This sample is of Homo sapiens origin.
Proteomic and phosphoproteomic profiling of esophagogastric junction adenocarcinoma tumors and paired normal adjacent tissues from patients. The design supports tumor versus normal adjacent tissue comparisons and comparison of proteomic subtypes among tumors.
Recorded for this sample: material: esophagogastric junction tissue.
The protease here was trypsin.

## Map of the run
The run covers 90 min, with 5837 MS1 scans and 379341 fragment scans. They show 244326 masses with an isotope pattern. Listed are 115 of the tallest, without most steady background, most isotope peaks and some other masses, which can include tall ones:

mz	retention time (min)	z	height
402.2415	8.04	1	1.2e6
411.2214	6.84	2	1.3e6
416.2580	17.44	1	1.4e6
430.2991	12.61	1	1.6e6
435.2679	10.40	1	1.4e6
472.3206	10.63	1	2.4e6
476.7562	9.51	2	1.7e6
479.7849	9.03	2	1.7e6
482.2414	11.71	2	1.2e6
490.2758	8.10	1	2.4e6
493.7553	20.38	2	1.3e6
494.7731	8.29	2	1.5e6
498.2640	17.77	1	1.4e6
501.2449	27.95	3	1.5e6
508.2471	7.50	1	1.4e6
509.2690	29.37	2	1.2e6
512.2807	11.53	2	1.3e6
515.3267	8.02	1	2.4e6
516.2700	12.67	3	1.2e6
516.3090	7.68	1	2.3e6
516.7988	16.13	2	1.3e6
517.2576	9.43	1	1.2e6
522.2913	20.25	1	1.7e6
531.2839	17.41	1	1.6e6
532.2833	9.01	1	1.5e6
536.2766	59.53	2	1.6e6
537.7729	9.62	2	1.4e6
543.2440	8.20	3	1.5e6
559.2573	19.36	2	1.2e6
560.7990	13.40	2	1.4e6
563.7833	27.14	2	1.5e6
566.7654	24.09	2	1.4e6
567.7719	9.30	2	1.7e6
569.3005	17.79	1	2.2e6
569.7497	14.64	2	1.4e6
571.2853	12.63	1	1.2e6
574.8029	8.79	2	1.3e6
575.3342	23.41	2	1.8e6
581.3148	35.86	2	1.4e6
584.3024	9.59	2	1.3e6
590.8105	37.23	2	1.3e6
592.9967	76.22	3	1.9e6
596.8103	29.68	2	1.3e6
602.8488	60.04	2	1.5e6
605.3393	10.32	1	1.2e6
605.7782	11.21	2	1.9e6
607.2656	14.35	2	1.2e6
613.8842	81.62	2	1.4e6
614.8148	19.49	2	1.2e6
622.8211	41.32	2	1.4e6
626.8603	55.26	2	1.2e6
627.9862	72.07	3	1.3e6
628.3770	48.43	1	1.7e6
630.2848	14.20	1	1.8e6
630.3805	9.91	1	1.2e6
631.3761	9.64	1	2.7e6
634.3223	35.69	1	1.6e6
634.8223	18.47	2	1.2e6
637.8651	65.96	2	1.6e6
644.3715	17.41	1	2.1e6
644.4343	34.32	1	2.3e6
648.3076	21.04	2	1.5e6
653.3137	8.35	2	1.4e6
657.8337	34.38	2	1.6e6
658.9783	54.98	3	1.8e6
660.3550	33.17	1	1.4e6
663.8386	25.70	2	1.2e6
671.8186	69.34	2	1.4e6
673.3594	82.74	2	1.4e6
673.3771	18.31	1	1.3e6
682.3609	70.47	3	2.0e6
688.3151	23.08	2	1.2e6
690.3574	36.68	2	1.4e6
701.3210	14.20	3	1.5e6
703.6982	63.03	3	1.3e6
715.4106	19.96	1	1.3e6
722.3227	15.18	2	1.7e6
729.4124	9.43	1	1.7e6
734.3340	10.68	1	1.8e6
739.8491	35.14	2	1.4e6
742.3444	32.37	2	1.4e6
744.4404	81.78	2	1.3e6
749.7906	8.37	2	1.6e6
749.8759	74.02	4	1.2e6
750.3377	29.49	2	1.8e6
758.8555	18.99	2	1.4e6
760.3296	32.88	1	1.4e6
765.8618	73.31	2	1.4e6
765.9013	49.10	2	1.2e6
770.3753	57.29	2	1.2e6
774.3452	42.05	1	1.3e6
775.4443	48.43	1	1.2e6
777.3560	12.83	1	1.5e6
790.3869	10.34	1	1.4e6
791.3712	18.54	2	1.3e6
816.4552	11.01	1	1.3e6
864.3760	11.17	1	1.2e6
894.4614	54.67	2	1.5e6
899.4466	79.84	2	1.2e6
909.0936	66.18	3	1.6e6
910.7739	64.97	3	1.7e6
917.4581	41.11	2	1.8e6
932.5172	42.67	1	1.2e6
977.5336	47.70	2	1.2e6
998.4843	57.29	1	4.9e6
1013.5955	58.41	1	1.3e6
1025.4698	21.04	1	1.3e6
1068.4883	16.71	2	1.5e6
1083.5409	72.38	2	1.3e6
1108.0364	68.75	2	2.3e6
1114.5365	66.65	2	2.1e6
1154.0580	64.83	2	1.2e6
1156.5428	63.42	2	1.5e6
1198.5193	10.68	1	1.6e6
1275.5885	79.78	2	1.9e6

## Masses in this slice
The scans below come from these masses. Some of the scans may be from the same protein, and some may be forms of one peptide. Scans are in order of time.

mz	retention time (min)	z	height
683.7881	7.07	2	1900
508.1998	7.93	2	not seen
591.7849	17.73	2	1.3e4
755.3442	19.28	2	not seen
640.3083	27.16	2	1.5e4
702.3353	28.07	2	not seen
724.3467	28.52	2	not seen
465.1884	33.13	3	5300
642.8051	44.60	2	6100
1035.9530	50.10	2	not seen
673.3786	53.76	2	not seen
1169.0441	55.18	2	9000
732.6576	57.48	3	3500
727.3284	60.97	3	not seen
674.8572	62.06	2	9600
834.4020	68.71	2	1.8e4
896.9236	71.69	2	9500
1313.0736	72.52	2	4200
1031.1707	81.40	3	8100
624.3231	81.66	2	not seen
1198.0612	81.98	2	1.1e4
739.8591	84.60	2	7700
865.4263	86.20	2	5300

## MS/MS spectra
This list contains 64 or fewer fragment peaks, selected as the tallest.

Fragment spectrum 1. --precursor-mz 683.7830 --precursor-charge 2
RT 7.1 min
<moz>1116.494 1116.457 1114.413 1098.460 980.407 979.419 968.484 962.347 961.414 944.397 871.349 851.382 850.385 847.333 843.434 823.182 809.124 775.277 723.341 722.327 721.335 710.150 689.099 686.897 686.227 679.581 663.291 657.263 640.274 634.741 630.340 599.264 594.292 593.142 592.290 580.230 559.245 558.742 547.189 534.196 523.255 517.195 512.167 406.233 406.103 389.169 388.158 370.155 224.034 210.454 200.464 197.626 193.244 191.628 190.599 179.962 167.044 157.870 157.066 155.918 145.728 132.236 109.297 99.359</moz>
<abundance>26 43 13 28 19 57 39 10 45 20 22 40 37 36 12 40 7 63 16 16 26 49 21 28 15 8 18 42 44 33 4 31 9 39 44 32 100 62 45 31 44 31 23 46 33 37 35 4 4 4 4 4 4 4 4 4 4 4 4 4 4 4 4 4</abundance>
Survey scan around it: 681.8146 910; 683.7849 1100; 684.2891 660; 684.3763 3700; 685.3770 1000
What each peak is:
370.155 b3-H2O
388.158 b3
406.233 y4
517.195 b4
558.742 y10++
592.290 y6
640.274 y11++
721.335 y7
775.277 b6
850.385 y8
851.382 y8 13C
961.414 y9-H2O
979.419 y9
1098.460 y10-H2O
1116.494 y10
Leading candidate: SYHEEEADSTAK [very high, 99%]
Protein: Cell cycle checkpoint control protein RAD9A (RAD9A, Q99638)

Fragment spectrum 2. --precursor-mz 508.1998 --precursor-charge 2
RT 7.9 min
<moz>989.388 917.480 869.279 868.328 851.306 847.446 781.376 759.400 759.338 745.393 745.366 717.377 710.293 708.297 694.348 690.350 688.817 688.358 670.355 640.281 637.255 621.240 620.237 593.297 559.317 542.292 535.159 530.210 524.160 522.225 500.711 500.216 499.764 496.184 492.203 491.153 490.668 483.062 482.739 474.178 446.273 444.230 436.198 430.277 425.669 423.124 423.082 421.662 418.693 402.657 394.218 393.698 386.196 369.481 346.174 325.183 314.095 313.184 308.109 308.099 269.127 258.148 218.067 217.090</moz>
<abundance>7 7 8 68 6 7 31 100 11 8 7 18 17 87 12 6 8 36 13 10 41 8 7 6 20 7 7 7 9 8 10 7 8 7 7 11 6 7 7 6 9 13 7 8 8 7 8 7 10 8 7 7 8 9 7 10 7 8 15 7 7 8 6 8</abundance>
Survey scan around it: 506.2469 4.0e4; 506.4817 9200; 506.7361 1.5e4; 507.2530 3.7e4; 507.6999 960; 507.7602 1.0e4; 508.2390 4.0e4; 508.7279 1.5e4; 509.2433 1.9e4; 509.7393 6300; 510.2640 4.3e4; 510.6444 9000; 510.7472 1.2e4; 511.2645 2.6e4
What each peak is:
308.109 b2
425.669 y7-H2O++
491.153 internal DC[Carbamidomethyl]QS
522.225 y4
620.237 y5-NH3
637.255 y5
708.297 y6
851.306 y7-NH3
868.328 y7
869.279 b7
Leading candidate: FC[Carbamidomethyl]ADC[Carbamidomethyl]QSK [very high, 99%]
Protein: Stromal membrane-associated protein 2 (SMAP2, Q8WU79)

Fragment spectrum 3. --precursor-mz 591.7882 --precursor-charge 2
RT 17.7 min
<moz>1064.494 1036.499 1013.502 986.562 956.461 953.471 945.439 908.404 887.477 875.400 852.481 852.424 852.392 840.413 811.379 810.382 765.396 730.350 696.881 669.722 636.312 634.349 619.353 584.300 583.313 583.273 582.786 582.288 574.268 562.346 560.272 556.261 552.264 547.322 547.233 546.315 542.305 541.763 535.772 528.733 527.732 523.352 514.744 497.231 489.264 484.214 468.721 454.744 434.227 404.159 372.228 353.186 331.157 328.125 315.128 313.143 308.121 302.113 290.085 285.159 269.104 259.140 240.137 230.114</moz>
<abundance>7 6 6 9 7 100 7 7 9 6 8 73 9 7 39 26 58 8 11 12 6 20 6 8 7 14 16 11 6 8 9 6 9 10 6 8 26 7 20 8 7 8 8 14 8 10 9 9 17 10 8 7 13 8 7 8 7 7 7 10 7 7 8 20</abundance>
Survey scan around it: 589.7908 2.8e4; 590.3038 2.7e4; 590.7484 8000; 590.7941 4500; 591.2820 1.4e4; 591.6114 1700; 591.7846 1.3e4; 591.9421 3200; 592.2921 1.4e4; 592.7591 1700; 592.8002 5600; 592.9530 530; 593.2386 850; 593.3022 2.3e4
What each peak is:
230.114 b2
259.140 y2-NH3
331.157 b3
468.721 y9-NH3++
547.322 y5
582.786 precursor-H2O++
583.273 precursor-NH3++
634.349 y6
765.396 y7
852.424 y8
953.471 y9
1064.494 y10-NH3
Leading candidate: TQTSMSLGTTR [very high, 99%]
Protein: Mixed lineage kinase domain-like protein (MLKL, Q8NB16)

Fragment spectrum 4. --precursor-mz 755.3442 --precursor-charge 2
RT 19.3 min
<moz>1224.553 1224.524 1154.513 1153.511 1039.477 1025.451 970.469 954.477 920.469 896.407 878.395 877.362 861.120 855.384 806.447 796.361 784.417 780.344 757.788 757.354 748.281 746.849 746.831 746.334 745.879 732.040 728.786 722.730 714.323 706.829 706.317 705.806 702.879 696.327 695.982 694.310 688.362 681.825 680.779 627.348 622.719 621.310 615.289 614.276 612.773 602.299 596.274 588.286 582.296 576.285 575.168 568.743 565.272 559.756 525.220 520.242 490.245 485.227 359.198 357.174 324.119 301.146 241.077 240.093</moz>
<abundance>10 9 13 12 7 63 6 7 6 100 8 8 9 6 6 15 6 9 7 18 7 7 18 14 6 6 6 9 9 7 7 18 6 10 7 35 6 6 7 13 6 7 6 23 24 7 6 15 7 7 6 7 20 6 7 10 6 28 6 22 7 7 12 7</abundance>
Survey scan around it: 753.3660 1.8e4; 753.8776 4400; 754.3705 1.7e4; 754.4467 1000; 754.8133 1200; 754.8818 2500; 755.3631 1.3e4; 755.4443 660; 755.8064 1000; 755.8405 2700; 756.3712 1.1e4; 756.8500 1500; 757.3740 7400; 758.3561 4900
What each peak is:
357.174 b4
485.227 b5
565.272 y4
568.743 y9-NH3++
596.274 b6-H2O
612.773 y10++
614.276 b6
694.310 y5
705.806 y12++
746.334 precursor-H2O++
746.831 precursor-NH3++
878.395 y7-H2O
896.407 y7
1025.451 y8
1153.511 y9
1154.513 y9 13C
1224.553 y10
Leading candidate: VGEAQETTEEFNR [very high, 99%]
Protein: Cyclin-D1-binding protein 1 (CCNDBP1, O95273)

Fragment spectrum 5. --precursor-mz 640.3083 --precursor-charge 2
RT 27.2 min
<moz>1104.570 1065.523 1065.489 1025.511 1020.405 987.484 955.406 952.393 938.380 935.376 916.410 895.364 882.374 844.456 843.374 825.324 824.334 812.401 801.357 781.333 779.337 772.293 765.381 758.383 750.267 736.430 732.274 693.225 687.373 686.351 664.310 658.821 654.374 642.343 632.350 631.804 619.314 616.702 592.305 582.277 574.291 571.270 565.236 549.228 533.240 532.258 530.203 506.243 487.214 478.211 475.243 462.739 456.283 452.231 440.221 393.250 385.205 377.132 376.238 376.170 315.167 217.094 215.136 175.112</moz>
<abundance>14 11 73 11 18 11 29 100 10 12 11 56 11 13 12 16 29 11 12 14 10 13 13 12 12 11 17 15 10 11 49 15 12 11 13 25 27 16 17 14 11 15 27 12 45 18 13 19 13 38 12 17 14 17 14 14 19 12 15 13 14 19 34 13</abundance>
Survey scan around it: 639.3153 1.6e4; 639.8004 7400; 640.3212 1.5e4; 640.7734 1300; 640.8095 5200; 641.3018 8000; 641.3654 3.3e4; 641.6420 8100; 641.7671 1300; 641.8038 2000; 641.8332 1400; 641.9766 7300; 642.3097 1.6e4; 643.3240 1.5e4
What each peak is:
215.136 b2
456.283 b5
478.211 y4
533.240 y10++
565.236 y5
631.804 precursor-NH3++
664.310 y6
824.334 y7
895.364 y8
935.376 y9-NH3
952.393 y9
1065.489 y10
Leading candidate: TLLGAC[Carbamidomethyl]VSNC[Carbamidomethyl]GK [very high, 99%]
Protein: Signal transducing adapter molecule 1 (STAM, Q92783)

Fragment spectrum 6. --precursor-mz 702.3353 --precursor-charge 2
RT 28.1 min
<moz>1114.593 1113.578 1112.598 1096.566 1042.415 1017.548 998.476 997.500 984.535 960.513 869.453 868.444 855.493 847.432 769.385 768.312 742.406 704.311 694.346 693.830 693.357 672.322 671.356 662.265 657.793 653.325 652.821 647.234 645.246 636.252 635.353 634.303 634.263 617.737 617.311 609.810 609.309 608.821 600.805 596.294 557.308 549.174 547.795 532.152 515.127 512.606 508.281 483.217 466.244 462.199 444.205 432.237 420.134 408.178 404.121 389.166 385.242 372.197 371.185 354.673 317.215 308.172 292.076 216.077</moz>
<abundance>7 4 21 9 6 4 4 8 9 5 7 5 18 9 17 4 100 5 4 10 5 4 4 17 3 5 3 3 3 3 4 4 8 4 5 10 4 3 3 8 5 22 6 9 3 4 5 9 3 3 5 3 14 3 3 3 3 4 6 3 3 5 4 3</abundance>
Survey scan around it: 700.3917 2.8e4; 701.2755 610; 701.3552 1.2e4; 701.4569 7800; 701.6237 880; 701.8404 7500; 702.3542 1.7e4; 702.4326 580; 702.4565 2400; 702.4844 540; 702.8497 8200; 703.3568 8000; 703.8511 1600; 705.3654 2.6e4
What each peak is:
292.076 b2
420.134 b3
483.217 internal PQEQ
532.152 b4-NH3
547.795 y9-H2O++
549.174 b4
634.263 a5
645.246 b5-NH3
662.265 b5
693.830 precursor-NH3++
742.406 y6
855.493 y7
984.535 y8
1112.598 y9
Leading candidate: C[Carbamidomethyl]MQEIPQEQIK [high, 90%]
Protein: Mixed lineage kinase domain-like protein (MLKL, Q8NB16)
Likely also present: GIHVEVPPAEAER (2+), giving b3 308.172, b6 635.353, y7 769.385, y10 1096.566

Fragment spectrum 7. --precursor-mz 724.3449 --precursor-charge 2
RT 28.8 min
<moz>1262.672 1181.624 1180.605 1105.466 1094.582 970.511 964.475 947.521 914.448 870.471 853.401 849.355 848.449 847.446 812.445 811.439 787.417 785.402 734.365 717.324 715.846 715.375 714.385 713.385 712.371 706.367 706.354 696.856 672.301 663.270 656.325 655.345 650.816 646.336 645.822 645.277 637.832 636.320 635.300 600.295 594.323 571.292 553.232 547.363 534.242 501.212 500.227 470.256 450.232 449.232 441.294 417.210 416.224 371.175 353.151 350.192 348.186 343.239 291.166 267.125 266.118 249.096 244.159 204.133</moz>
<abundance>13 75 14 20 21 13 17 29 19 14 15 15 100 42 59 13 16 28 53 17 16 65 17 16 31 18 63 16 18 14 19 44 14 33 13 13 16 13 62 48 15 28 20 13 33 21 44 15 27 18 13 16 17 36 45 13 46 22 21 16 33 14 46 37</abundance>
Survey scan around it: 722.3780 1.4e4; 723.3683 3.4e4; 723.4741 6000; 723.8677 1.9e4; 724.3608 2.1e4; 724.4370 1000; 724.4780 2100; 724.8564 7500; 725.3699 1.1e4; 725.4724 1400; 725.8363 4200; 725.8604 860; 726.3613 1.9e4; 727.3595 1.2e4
What each peak is:
343.239 y3
371.175 b3
534.242 b4
645.277 b5-H2O
663.270 b5
714.385 y7
715.846 precursor-NH3++
785.402 y8
849.355 b7
914.448 y9
1105.466 b10
Leading candidate: C[Carbamidomethyl]PLYEAN[Deamidated]GQAVPK [low, 45%] / anything else [low, 55%]
Protein: Lysine-specific histone demethylase 1A (KDM1A, O60341), if the peptide is right

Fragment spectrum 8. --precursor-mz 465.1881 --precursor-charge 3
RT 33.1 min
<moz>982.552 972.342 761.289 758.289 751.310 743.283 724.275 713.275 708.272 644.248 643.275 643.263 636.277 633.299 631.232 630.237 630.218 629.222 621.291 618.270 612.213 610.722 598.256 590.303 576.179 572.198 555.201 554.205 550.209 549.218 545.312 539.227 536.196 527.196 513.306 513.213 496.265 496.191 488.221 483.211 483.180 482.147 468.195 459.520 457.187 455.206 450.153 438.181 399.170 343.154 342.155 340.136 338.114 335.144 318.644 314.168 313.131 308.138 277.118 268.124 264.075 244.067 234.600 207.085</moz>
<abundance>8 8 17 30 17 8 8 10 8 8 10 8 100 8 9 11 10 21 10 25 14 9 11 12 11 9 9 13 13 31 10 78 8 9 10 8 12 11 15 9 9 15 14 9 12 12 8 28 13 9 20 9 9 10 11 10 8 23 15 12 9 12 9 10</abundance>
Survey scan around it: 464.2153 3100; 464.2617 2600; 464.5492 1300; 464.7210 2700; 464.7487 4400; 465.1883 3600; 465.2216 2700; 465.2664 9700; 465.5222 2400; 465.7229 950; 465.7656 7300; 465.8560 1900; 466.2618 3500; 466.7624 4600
What each peak is:
313.131 b5-H2O++
318.644 y5++
342.155 b3
438.181 y3
457.187 b4
459.520 precursor-NH3+++
496.191 internal GHDW
539.227 y4
618.270 y5-H2O
636.277 y5
643.263 b5
751.310 y6
758.289 b6
Leading candidate: FGHDWDPTC[Carbamidomethyl]MK [very high, 99%]
Protein: Thioredoxin-like protein 4A (TXNL4A, P83876)

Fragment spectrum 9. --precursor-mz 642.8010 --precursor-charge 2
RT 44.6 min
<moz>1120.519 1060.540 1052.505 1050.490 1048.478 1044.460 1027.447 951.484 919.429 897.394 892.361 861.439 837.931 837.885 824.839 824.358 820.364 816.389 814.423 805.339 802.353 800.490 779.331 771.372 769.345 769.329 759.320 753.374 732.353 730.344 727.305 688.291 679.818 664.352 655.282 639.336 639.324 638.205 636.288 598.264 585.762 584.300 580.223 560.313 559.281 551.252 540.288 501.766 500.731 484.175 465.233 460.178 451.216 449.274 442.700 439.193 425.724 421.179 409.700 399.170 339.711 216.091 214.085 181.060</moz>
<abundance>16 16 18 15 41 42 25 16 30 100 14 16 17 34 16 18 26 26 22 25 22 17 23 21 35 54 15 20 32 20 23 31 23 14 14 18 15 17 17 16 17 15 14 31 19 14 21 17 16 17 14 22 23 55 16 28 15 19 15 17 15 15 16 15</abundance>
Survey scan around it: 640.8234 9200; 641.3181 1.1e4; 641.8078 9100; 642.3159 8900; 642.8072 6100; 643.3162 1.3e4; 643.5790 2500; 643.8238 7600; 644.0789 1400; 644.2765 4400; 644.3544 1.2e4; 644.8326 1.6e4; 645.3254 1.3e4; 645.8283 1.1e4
What each peak is:
451.216 b9-H2O++
465.233 y4
551.252 b11-H2O++
802.353 b8-H2O
820.364 b8
919.429 b9
1048.478 b10
1052.505 y10
Leading candidate: TMKPGSMSVEAF [moderate, 65%] / anything else [very low, 35%]
Protein: Tyrosine-protein kinase HCK (HCK, P08631), if the peptide is right

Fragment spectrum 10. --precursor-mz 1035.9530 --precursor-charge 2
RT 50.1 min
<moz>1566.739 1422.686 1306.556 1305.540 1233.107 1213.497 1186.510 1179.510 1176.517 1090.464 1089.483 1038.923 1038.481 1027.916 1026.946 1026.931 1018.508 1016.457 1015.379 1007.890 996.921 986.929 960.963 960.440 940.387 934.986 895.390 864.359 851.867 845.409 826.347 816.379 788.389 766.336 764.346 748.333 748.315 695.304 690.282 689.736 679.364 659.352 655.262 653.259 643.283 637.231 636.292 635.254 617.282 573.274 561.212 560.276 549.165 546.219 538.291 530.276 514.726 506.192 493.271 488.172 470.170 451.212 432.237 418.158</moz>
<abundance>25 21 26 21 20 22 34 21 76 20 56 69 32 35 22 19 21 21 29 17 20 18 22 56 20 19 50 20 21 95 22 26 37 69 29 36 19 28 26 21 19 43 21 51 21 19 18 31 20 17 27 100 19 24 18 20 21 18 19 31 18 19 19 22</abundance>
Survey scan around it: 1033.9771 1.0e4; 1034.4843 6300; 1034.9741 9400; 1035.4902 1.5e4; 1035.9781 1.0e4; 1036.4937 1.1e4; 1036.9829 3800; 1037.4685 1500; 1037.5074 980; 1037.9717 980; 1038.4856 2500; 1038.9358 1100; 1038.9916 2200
What each peak is:
488.172 b5-H2O
506.192 b5
560.276 y4
635.254 b6-H2O
653.259 b6
659.352 y5
748.333 b7-H2O
766.336 b7
788.389 y6
845.409 y7
895.390 b8
960.440 y8
1026.946 precursor-H2O++
1089.483 y9
1176.517 y10
1305.540 y11
Leading candidate: ASMSEFLESEDGEVEQQR [very high, 99%]
Protein: Polycomb protein SUZ12 (SUZ12, Q15022)

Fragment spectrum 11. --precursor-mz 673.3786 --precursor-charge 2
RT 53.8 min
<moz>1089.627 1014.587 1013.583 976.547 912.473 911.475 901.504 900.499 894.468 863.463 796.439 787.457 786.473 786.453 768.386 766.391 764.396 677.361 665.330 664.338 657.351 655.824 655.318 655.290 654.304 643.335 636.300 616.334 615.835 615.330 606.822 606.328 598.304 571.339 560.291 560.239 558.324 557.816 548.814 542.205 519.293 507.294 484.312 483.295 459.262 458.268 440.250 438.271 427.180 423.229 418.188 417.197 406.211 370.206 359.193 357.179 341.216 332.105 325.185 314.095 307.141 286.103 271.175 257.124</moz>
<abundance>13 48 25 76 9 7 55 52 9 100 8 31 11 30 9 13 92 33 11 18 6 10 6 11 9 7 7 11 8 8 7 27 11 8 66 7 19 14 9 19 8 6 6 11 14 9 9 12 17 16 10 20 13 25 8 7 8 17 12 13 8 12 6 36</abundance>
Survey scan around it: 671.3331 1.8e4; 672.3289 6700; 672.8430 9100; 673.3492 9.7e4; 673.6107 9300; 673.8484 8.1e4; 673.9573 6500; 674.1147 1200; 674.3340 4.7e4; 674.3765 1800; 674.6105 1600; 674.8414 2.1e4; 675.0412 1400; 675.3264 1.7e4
What each peak is:
257.124 b3
307.141 y2
341.216 internal NIL
359.193 internal SASL
370.206 b4
406.211 y3
423.229 y8-H2O++
483.295 b5
519.293 y4
606.328 y5
677.361 y6
764.396 y7
863.463 y8
976.547 y9
1089.627 y10
Leading candidate: AANILVSASLVC[Carbamidomethyl]K [very high, 99%]
Protein: Tyrosine-protein kinase HCK (HCK, P08631)

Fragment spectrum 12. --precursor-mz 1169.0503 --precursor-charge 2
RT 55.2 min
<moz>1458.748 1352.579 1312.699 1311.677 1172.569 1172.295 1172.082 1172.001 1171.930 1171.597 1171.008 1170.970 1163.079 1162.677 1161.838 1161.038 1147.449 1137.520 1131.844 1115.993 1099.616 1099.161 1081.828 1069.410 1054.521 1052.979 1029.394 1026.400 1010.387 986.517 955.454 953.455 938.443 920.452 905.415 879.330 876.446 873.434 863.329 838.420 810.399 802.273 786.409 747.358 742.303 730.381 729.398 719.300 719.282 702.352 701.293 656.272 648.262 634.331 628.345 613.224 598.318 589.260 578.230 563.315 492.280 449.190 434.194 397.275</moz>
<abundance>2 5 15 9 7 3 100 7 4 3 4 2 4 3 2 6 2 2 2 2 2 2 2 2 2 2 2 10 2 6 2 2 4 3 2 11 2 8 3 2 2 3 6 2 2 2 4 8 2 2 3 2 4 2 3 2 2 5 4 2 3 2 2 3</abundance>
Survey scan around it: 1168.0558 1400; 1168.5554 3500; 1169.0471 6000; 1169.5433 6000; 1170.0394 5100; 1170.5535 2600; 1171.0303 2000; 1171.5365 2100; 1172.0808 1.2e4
What each peak is:
648.262 b6
701.293 b7-H2O
719.300 b7
729.398 y6
786.409 y7
873.434 y8
879.330 b8
986.517 y9
1026.400 b9
1099.616 y10
1311.677 y12
1458.748 y13
Leading candidate: MTSQEAAC[Carbamidomethyl]FPDIISGPQQTQK [high, 90%]
Protein: Lysine-specific histone demethylase 1A (KDM1A, O60341)

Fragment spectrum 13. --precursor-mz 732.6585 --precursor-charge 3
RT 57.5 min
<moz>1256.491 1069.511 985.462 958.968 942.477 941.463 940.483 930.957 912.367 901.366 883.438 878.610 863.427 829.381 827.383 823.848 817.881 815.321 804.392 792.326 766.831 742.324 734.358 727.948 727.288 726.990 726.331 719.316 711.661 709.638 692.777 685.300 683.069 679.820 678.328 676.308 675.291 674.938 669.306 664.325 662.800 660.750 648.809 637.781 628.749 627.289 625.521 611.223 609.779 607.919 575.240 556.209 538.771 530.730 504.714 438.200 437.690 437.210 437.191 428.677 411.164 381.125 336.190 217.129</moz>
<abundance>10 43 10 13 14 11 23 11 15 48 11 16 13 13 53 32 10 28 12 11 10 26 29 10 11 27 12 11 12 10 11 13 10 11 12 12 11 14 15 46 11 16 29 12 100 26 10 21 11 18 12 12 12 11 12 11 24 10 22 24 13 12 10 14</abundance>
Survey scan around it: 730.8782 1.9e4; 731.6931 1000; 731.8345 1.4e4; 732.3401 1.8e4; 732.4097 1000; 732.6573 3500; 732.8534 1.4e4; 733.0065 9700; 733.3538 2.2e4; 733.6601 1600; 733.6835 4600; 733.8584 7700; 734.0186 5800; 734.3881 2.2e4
What each peak is:
437.191 y3
627.289 b5
628.749 b10++
664.325 y5
685.300 b11++
719.316 y11-H2O++
726.990 precursor-NH3+++
766.831 b12++
815.321 b13-NH3++
823.848 b13++
827.383 y6
901.366 b7
940.483 y7
1069.511 y8
1256.491 b10
Leading candidate: M[Oxidation]PRPENC[Carbamidomethyl]PEELYNIMMR [very high, 99%]
Protein: Tyrosine-protein kinase HCK (HCK, P08631)

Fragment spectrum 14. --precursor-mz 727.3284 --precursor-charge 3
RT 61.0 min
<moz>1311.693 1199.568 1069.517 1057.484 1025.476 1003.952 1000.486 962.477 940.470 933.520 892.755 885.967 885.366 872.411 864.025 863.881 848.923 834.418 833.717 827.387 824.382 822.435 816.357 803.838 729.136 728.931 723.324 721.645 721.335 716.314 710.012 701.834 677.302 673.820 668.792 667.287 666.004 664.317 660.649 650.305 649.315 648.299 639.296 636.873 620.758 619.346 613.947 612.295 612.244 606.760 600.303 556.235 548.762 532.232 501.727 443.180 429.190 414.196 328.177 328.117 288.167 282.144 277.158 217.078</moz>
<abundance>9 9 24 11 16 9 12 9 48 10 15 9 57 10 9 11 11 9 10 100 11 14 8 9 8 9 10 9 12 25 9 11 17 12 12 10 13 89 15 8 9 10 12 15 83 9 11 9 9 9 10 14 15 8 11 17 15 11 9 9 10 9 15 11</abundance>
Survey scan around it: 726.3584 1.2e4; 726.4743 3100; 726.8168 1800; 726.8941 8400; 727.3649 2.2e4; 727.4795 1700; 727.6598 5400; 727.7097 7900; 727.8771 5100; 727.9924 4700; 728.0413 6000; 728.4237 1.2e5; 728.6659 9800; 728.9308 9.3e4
Against scan 13, this peptide measures about 15.99 Da lighter. Recurring here: that scan's y5, y6, y7 and y8. Shifted by that mass, divided by the ion's charge: scan 13's b7 to 885.366, b10++ to 620.758, b11++ to 677.302.
What each peak is:
414.196 y6++
443.180 b7++
556.235 b9++
612.244 b10-NH3++
620.758 b10++
639.296 y10-H2O++
648.299 y10++
664.317 y5
668.792 b11-NH3++
677.302 b11++
721.335 precursor-H2O+++
721.645 precursor-NH3+++
827.387 y6
863.881 b14-NH3++
872.411 b14++
885.366 b7
940.470 y7
1069.517 y8
Leading candidate: MPRPENC[Carbamidomethyl]PEELYNIMMR [high, 90%]
Protein: Tyrosine-protein kinase HCK (HCK, P08631)

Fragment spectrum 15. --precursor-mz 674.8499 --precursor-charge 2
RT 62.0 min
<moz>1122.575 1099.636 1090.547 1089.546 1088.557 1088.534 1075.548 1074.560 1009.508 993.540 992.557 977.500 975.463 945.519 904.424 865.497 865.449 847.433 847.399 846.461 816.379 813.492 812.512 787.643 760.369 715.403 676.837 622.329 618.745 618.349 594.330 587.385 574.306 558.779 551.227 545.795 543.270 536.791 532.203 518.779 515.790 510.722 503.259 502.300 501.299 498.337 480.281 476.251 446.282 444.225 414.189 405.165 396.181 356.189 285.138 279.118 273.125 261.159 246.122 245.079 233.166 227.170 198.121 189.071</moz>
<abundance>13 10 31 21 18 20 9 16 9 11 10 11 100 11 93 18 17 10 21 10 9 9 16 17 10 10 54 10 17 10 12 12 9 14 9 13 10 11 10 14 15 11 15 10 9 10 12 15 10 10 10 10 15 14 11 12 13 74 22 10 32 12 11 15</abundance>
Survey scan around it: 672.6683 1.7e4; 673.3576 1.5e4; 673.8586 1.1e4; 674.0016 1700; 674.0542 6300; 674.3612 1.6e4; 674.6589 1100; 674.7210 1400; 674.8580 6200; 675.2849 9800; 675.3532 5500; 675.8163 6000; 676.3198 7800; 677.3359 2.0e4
What each peak is:
233.166 a2
261.159 b2
502.300 b5
503.259 y4
760.369 y6
846.461 b8
847.399 y7
904.424 y8
975.463 y9
1088.557 y10
Leading candidate: FLIAGSWANDVR [very high, 99%]
Protein: mRNA export factor RAE1 (RAE1, P78406)

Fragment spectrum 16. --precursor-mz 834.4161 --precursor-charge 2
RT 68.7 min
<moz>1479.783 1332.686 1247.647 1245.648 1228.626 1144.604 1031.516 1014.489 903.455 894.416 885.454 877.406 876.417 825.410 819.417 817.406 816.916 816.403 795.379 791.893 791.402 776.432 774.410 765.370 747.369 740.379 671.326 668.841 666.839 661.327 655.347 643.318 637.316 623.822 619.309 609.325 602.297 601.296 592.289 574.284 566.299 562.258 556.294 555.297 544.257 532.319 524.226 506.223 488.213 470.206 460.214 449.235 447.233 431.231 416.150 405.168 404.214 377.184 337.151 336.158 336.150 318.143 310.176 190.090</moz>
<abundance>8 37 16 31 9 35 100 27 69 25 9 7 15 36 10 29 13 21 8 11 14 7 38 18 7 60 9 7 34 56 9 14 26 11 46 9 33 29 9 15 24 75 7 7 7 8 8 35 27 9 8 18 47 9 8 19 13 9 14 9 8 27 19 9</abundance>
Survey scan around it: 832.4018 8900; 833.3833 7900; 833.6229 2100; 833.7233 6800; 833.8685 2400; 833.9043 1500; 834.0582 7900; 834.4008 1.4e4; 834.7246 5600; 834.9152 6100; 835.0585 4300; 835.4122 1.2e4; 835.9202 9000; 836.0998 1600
What each peak is:
310.176 y2
318.143 b3-H2O
336.158 b3
447.233 y3
449.235 internal FSTL
506.223 b5-H2O
524.226 b5
544.257 y4-H2O
562.258 y4
609.325 a6
619.309 b6-H2O
637.316 b6
643.318 y5-H2O
661.327 y5
666.839 y11++
671.326 b12-NH3++
740.379 y12++
747.369 b7-H2O
765.370 b7
774.410 y6
825.410 precursor-H2O++
876.417 b8-H2O
877.406 b8-NH3
885.454 y7-H2O
894.416 b8
903.455 y7
1014.489 y8-NH3
1031.516 y8
1144.604 y9
1228.626 y10-NH3
1245.648 y10
1332.686 y11
Leading candidate: STFSTLQELVDHYK [very high, 99%]
Protein: Tyrosine-protein kinase HCK (HCK, P08631)

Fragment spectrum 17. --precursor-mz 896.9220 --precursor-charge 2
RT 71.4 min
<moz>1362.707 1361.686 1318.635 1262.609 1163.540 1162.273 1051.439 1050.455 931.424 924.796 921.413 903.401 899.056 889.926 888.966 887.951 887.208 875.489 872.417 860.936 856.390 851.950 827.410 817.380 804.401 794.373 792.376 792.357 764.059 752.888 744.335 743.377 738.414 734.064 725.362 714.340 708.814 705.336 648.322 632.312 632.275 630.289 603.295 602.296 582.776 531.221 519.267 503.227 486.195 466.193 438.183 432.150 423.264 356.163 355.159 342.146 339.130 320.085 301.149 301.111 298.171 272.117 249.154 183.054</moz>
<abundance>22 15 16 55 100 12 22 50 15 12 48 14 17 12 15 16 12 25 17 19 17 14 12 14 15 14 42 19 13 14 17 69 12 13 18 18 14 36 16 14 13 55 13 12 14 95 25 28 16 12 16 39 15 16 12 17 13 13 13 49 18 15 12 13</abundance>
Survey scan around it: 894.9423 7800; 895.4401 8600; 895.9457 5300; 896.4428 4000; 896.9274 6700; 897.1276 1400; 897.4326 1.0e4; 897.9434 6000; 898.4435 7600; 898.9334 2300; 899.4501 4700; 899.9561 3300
What each peak is:
301.111 b3
432.150 b4
503.227 a5
519.267 y3
531.221 b5
602.296 a6
630.289 b6
648.322 y4
705.336 y5
725.362 b7-H2O
743.377 b7
792.376 y6
872.417 b8
903.401 y7-H2O
921.413 y7
1050.455 y8
1163.540 y9
1262.609 y10
1361.686 y11
Leading candidate: GDQMVVLEESGEWWK [very high, 99%]
Protein: Tyrosine-protein kinase HCK (HCK, P08631)

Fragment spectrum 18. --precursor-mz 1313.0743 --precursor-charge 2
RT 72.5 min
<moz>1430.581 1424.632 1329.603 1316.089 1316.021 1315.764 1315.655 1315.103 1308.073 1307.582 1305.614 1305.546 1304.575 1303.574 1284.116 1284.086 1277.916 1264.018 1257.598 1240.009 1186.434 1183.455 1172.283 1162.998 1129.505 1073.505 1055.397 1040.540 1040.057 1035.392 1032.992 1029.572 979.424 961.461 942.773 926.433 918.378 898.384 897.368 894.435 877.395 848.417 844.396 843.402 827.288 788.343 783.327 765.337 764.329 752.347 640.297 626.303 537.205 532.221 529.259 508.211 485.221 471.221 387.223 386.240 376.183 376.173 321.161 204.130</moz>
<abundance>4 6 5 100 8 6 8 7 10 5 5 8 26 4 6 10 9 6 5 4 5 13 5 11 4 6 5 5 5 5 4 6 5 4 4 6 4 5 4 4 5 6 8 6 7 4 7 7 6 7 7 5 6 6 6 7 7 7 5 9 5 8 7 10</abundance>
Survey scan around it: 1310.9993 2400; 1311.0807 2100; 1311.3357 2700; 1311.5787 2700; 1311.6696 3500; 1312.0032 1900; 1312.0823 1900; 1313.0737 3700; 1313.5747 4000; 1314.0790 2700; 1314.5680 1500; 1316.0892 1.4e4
What each peak is:
204.130 y2
376.183 y4
471.221 internal NLDQ
529.259 b5
640.297 b6-NH3
764.329 y7
843.402 b7
926.433 b8-H2O
1055.397 y9
1162.998 y19++
1183.455 y10
1304.575 precursor-NH3++
1329.603 b11
Leading candidate: SVNLDQWTQEQIQC[Carbamidomethyl]MQEMGN[Deamidated]GK [very low, 30%] / anything else [moderate, 70%]
Protein: Stromal membrane-associated protein 2 (SMAP2, Q8WU79), if the peptide is right

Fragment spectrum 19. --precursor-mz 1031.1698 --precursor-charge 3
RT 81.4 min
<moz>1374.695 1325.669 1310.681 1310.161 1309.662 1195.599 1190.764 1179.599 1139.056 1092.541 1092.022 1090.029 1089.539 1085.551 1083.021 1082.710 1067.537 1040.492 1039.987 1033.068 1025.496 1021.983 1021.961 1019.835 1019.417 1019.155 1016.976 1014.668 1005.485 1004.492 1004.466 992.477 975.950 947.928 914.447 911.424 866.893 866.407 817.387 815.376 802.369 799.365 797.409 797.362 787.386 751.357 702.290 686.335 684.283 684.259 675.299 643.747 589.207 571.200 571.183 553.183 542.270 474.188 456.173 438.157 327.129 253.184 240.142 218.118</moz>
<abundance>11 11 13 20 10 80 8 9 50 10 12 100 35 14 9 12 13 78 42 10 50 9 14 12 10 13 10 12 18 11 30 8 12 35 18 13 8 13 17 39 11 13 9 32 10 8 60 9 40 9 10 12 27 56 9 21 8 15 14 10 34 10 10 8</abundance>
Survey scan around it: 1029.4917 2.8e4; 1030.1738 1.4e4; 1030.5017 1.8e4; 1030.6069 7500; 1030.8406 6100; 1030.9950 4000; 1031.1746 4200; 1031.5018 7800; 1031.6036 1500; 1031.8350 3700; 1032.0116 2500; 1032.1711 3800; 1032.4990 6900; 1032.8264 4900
What each peak is:
327.129 b4-H2O
456.173 b5-H2O
474.188 b5
571.200 b6-H2O
589.207 b6
684.283 b7-H2O
702.290 b7
797.362 b8-H2O
815.376 b8
866.407 y14++
914.447 b9
947.928 y15++
1004.466 y16++
1025.496 precursor-NH3+++
1039.987 y17++
1040.492 y17++ 13C
1089.539 y18++
1139.056 y19++
1179.599 b12-H2O
1195.599 y20++
1309.662 y22++
1310.161 y22++ 13C
Leading candidate: EAGSEDIIVVALYDYEAIHHEDLSFQK [high, 90%]
Protein: Tyrosine-protein kinase HCK (HCK, P08631)

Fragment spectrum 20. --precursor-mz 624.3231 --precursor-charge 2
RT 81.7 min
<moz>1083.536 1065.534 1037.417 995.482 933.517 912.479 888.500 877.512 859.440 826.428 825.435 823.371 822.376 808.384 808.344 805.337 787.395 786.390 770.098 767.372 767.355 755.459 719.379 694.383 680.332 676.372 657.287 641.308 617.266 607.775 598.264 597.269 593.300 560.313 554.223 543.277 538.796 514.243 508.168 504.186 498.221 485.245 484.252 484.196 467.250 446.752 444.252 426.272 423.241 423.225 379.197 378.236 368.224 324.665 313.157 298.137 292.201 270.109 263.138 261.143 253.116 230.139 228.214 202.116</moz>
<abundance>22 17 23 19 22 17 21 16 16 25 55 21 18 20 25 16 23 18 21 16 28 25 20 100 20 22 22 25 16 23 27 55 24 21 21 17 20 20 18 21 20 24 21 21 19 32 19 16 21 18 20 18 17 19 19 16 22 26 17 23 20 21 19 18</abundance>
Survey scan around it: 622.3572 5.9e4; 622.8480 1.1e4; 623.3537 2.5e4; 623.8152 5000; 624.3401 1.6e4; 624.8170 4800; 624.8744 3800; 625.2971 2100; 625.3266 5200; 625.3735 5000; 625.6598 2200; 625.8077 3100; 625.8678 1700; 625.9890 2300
What each peak is:
253.116 y2
423.225 y4
426.272 b4
676.372 b7-H2O
694.383 b7
822.376 y8
825.435 b8
1065.534 b11-NH3
Leading candidate: QLLAPGNMLGSF [low, 40%] / anything else [low, 60%]
Protein: Tyrosine-protein kinase HCK (HCK, P08631), if the peptide is right

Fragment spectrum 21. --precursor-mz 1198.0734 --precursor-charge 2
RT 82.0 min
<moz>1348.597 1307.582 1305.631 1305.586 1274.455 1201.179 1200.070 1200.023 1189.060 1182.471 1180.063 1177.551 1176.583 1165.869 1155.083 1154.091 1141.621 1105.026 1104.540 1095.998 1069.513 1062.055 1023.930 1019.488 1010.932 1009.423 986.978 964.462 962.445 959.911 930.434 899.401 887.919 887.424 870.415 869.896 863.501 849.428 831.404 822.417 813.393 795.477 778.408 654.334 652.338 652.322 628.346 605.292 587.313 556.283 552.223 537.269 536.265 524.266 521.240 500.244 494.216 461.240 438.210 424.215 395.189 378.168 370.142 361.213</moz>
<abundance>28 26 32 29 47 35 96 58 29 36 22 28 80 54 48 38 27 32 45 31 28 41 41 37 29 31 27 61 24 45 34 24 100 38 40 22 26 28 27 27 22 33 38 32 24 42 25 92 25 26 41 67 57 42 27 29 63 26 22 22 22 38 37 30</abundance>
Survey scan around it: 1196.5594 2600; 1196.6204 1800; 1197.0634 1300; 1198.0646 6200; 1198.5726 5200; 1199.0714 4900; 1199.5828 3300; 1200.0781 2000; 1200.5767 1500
What each peak is:
361.213 y3
524.266 y4
536.265 b5
605.292 b6-H2O
652.338 y5
831.404 b8-NH3
930.434 y15++
962.445 y7
986.978 y16++
1189.060 precursor-H2O++
1305.586 y10
Leading candidate: STAYLSPQELEDVFYQYDVK [high, 90%]
Protein: Mixed lineage kinase domain-like protein (MLKL, Q8NB16)

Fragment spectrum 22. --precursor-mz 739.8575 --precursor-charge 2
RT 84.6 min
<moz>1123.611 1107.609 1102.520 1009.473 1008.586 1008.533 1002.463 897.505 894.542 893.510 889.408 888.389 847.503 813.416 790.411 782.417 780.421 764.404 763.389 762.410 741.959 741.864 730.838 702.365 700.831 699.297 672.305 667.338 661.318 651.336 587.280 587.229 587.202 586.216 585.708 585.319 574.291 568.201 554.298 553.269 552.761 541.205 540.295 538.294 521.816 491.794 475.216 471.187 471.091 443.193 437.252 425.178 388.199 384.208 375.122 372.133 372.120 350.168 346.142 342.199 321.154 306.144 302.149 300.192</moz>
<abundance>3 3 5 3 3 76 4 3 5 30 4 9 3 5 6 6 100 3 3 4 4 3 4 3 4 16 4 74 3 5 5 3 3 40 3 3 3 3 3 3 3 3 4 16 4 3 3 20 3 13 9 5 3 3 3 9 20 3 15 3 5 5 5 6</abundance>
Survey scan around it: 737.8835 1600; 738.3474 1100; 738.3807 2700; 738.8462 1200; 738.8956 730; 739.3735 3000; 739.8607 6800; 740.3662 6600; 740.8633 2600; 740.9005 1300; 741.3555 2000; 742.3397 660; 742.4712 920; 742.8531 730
What each peak is:
321.154 y2-NH3
342.199 internal DII
346.142 internal MVD
372.120 b3
437.252 y3
443.193 a4
471.187 b4
538.294 y4
554.298 y9++
568.201 b5-H2O
586.216 b5
667.338 y5
699.297 b6
762.410 y6-H2O
763.389 y6-NH3
780.421 y6
893.510 y7
1008.533 y8
1107.609 y9
Leading candidate: [Gln->pyro-Glu]-QEMVDIIETVYR [very high, 99%]
Protein: Thioredoxin-like protein 4A (TXNL4A, P83876)

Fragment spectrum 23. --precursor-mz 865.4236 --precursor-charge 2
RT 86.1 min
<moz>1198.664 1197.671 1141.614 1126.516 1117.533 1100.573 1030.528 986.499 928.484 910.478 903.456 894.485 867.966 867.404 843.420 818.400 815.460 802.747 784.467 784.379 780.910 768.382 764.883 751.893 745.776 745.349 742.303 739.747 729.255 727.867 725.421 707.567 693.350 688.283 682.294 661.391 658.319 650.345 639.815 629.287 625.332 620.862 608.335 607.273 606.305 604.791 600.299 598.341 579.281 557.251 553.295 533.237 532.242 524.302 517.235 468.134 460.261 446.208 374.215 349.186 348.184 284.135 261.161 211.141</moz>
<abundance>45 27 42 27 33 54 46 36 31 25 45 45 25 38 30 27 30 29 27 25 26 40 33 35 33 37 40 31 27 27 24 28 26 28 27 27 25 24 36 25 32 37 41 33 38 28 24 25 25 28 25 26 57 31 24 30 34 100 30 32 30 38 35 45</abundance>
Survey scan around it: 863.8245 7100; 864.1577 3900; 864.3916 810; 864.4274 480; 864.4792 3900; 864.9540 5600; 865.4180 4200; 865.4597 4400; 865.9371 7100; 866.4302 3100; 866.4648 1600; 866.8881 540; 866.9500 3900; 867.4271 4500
What each peak is:
446.208 y4
517.235 y5
745.349 y7
784.379 y8-H2O
910.478 b9-H2O
928.484 b9
Leading candidate: STAPVMDLLGLDAPVAC[Carbamidomethyl] [low, 55%] / anything else [low, 45%]
Protein: Stromal membrane-associated protein 2 (SMAP2, Q8WU79), if the peptide is right

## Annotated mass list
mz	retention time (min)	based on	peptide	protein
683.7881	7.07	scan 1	SYHEEEADSTAK	RAD9A
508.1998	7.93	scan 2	FC[Carbamidomethyl]ADC[Carbamidomethyl]QSK	SMAP2
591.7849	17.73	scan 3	TQTSMSLGTTR	MLKL
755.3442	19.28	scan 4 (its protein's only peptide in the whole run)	VGEAQETTEEFNR	CCNDBP1 (rests on one peptide)
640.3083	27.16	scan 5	TLLGAC[Carbamidomethyl]VSNC[Carbamidomethyl]GK	STAM
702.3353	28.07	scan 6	C[Carbamidomethyl]MQEIPQEQIK	MLKL
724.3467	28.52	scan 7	C[Carbamidomethyl]PLYEAN[Deamidated]GQAVPK (only a guess)	KDM1A, if the peptide is right
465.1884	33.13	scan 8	FGHDWDPTC[Carbamidomethyl]MK	TXNL4A
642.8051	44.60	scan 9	TMKPGSMSVEAF (uncertain)	HCK, if the peptide is right
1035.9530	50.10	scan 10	ASMSEFLESEDGEVEQQR	SUZ12
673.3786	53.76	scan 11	AANILVSASLVC[Carbamidomethyl]K	HCK
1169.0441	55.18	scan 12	MTSQEAAC[Carbamidomethyl]FPDIISGPQQTQK	KDM1A
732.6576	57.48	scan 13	M[Oxidation]PRPENC[Carbamidomethyl]PEELYNIMMR	HCK
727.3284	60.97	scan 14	MPRPENC[Carbamidomethyl]PEELYNIMMR	HCK
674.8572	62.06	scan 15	FLIAGSWANDVR	RAE1
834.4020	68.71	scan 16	STFSTLQELVDHYK	HCK
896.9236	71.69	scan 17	GDQMVVLEESGEWWK	HCK
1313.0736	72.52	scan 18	SVNLDQWTQEQIQC[Carbamidomethyl]MQEMGN[Deamidated]GK (only a guess)	SMAP2, if the peptide is right
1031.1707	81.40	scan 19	EAGSEDIIVVALYDYEAIHHEDLSFQK	HCK
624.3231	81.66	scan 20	QLLAPGNMLGSF (only a guess)	HCK, if the peptide is right
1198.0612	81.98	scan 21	STAYLSPQELEDVFYQYDVK	MLKL
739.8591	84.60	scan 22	[Gln->pyro-Glu]-QEMVDIIETVYR	TXNL4A
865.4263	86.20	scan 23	STAPVMDLLGLDAPVAC[Carbamidomethyl] (uncertain)	SMAP2, if the peptide is right

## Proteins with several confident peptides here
- Scans 3, 6 and 21: 3 peptides of Mixed lineage kinase domain-like protein (MLKL, Q8NB16). These scans cover residues 184-194, 355-365 and 373-392 of its 471 residues.
- Scans 8 and 22: 2 peptides of Thioredoxin-like protein 4A (TXNL4A, P83876). These scans cover residues 30-40 and 110-121 of its 142 residues.
- Scans 11, 13, 14, 16, 17 and 19: 5 peptides of Tyrosine-protein kinase HCK (HCK, P08631). These scans cover residues 75-116, 214-227, 384-396 and 476-492 of its 526 residues. Scans 9 and 20 may belong here too.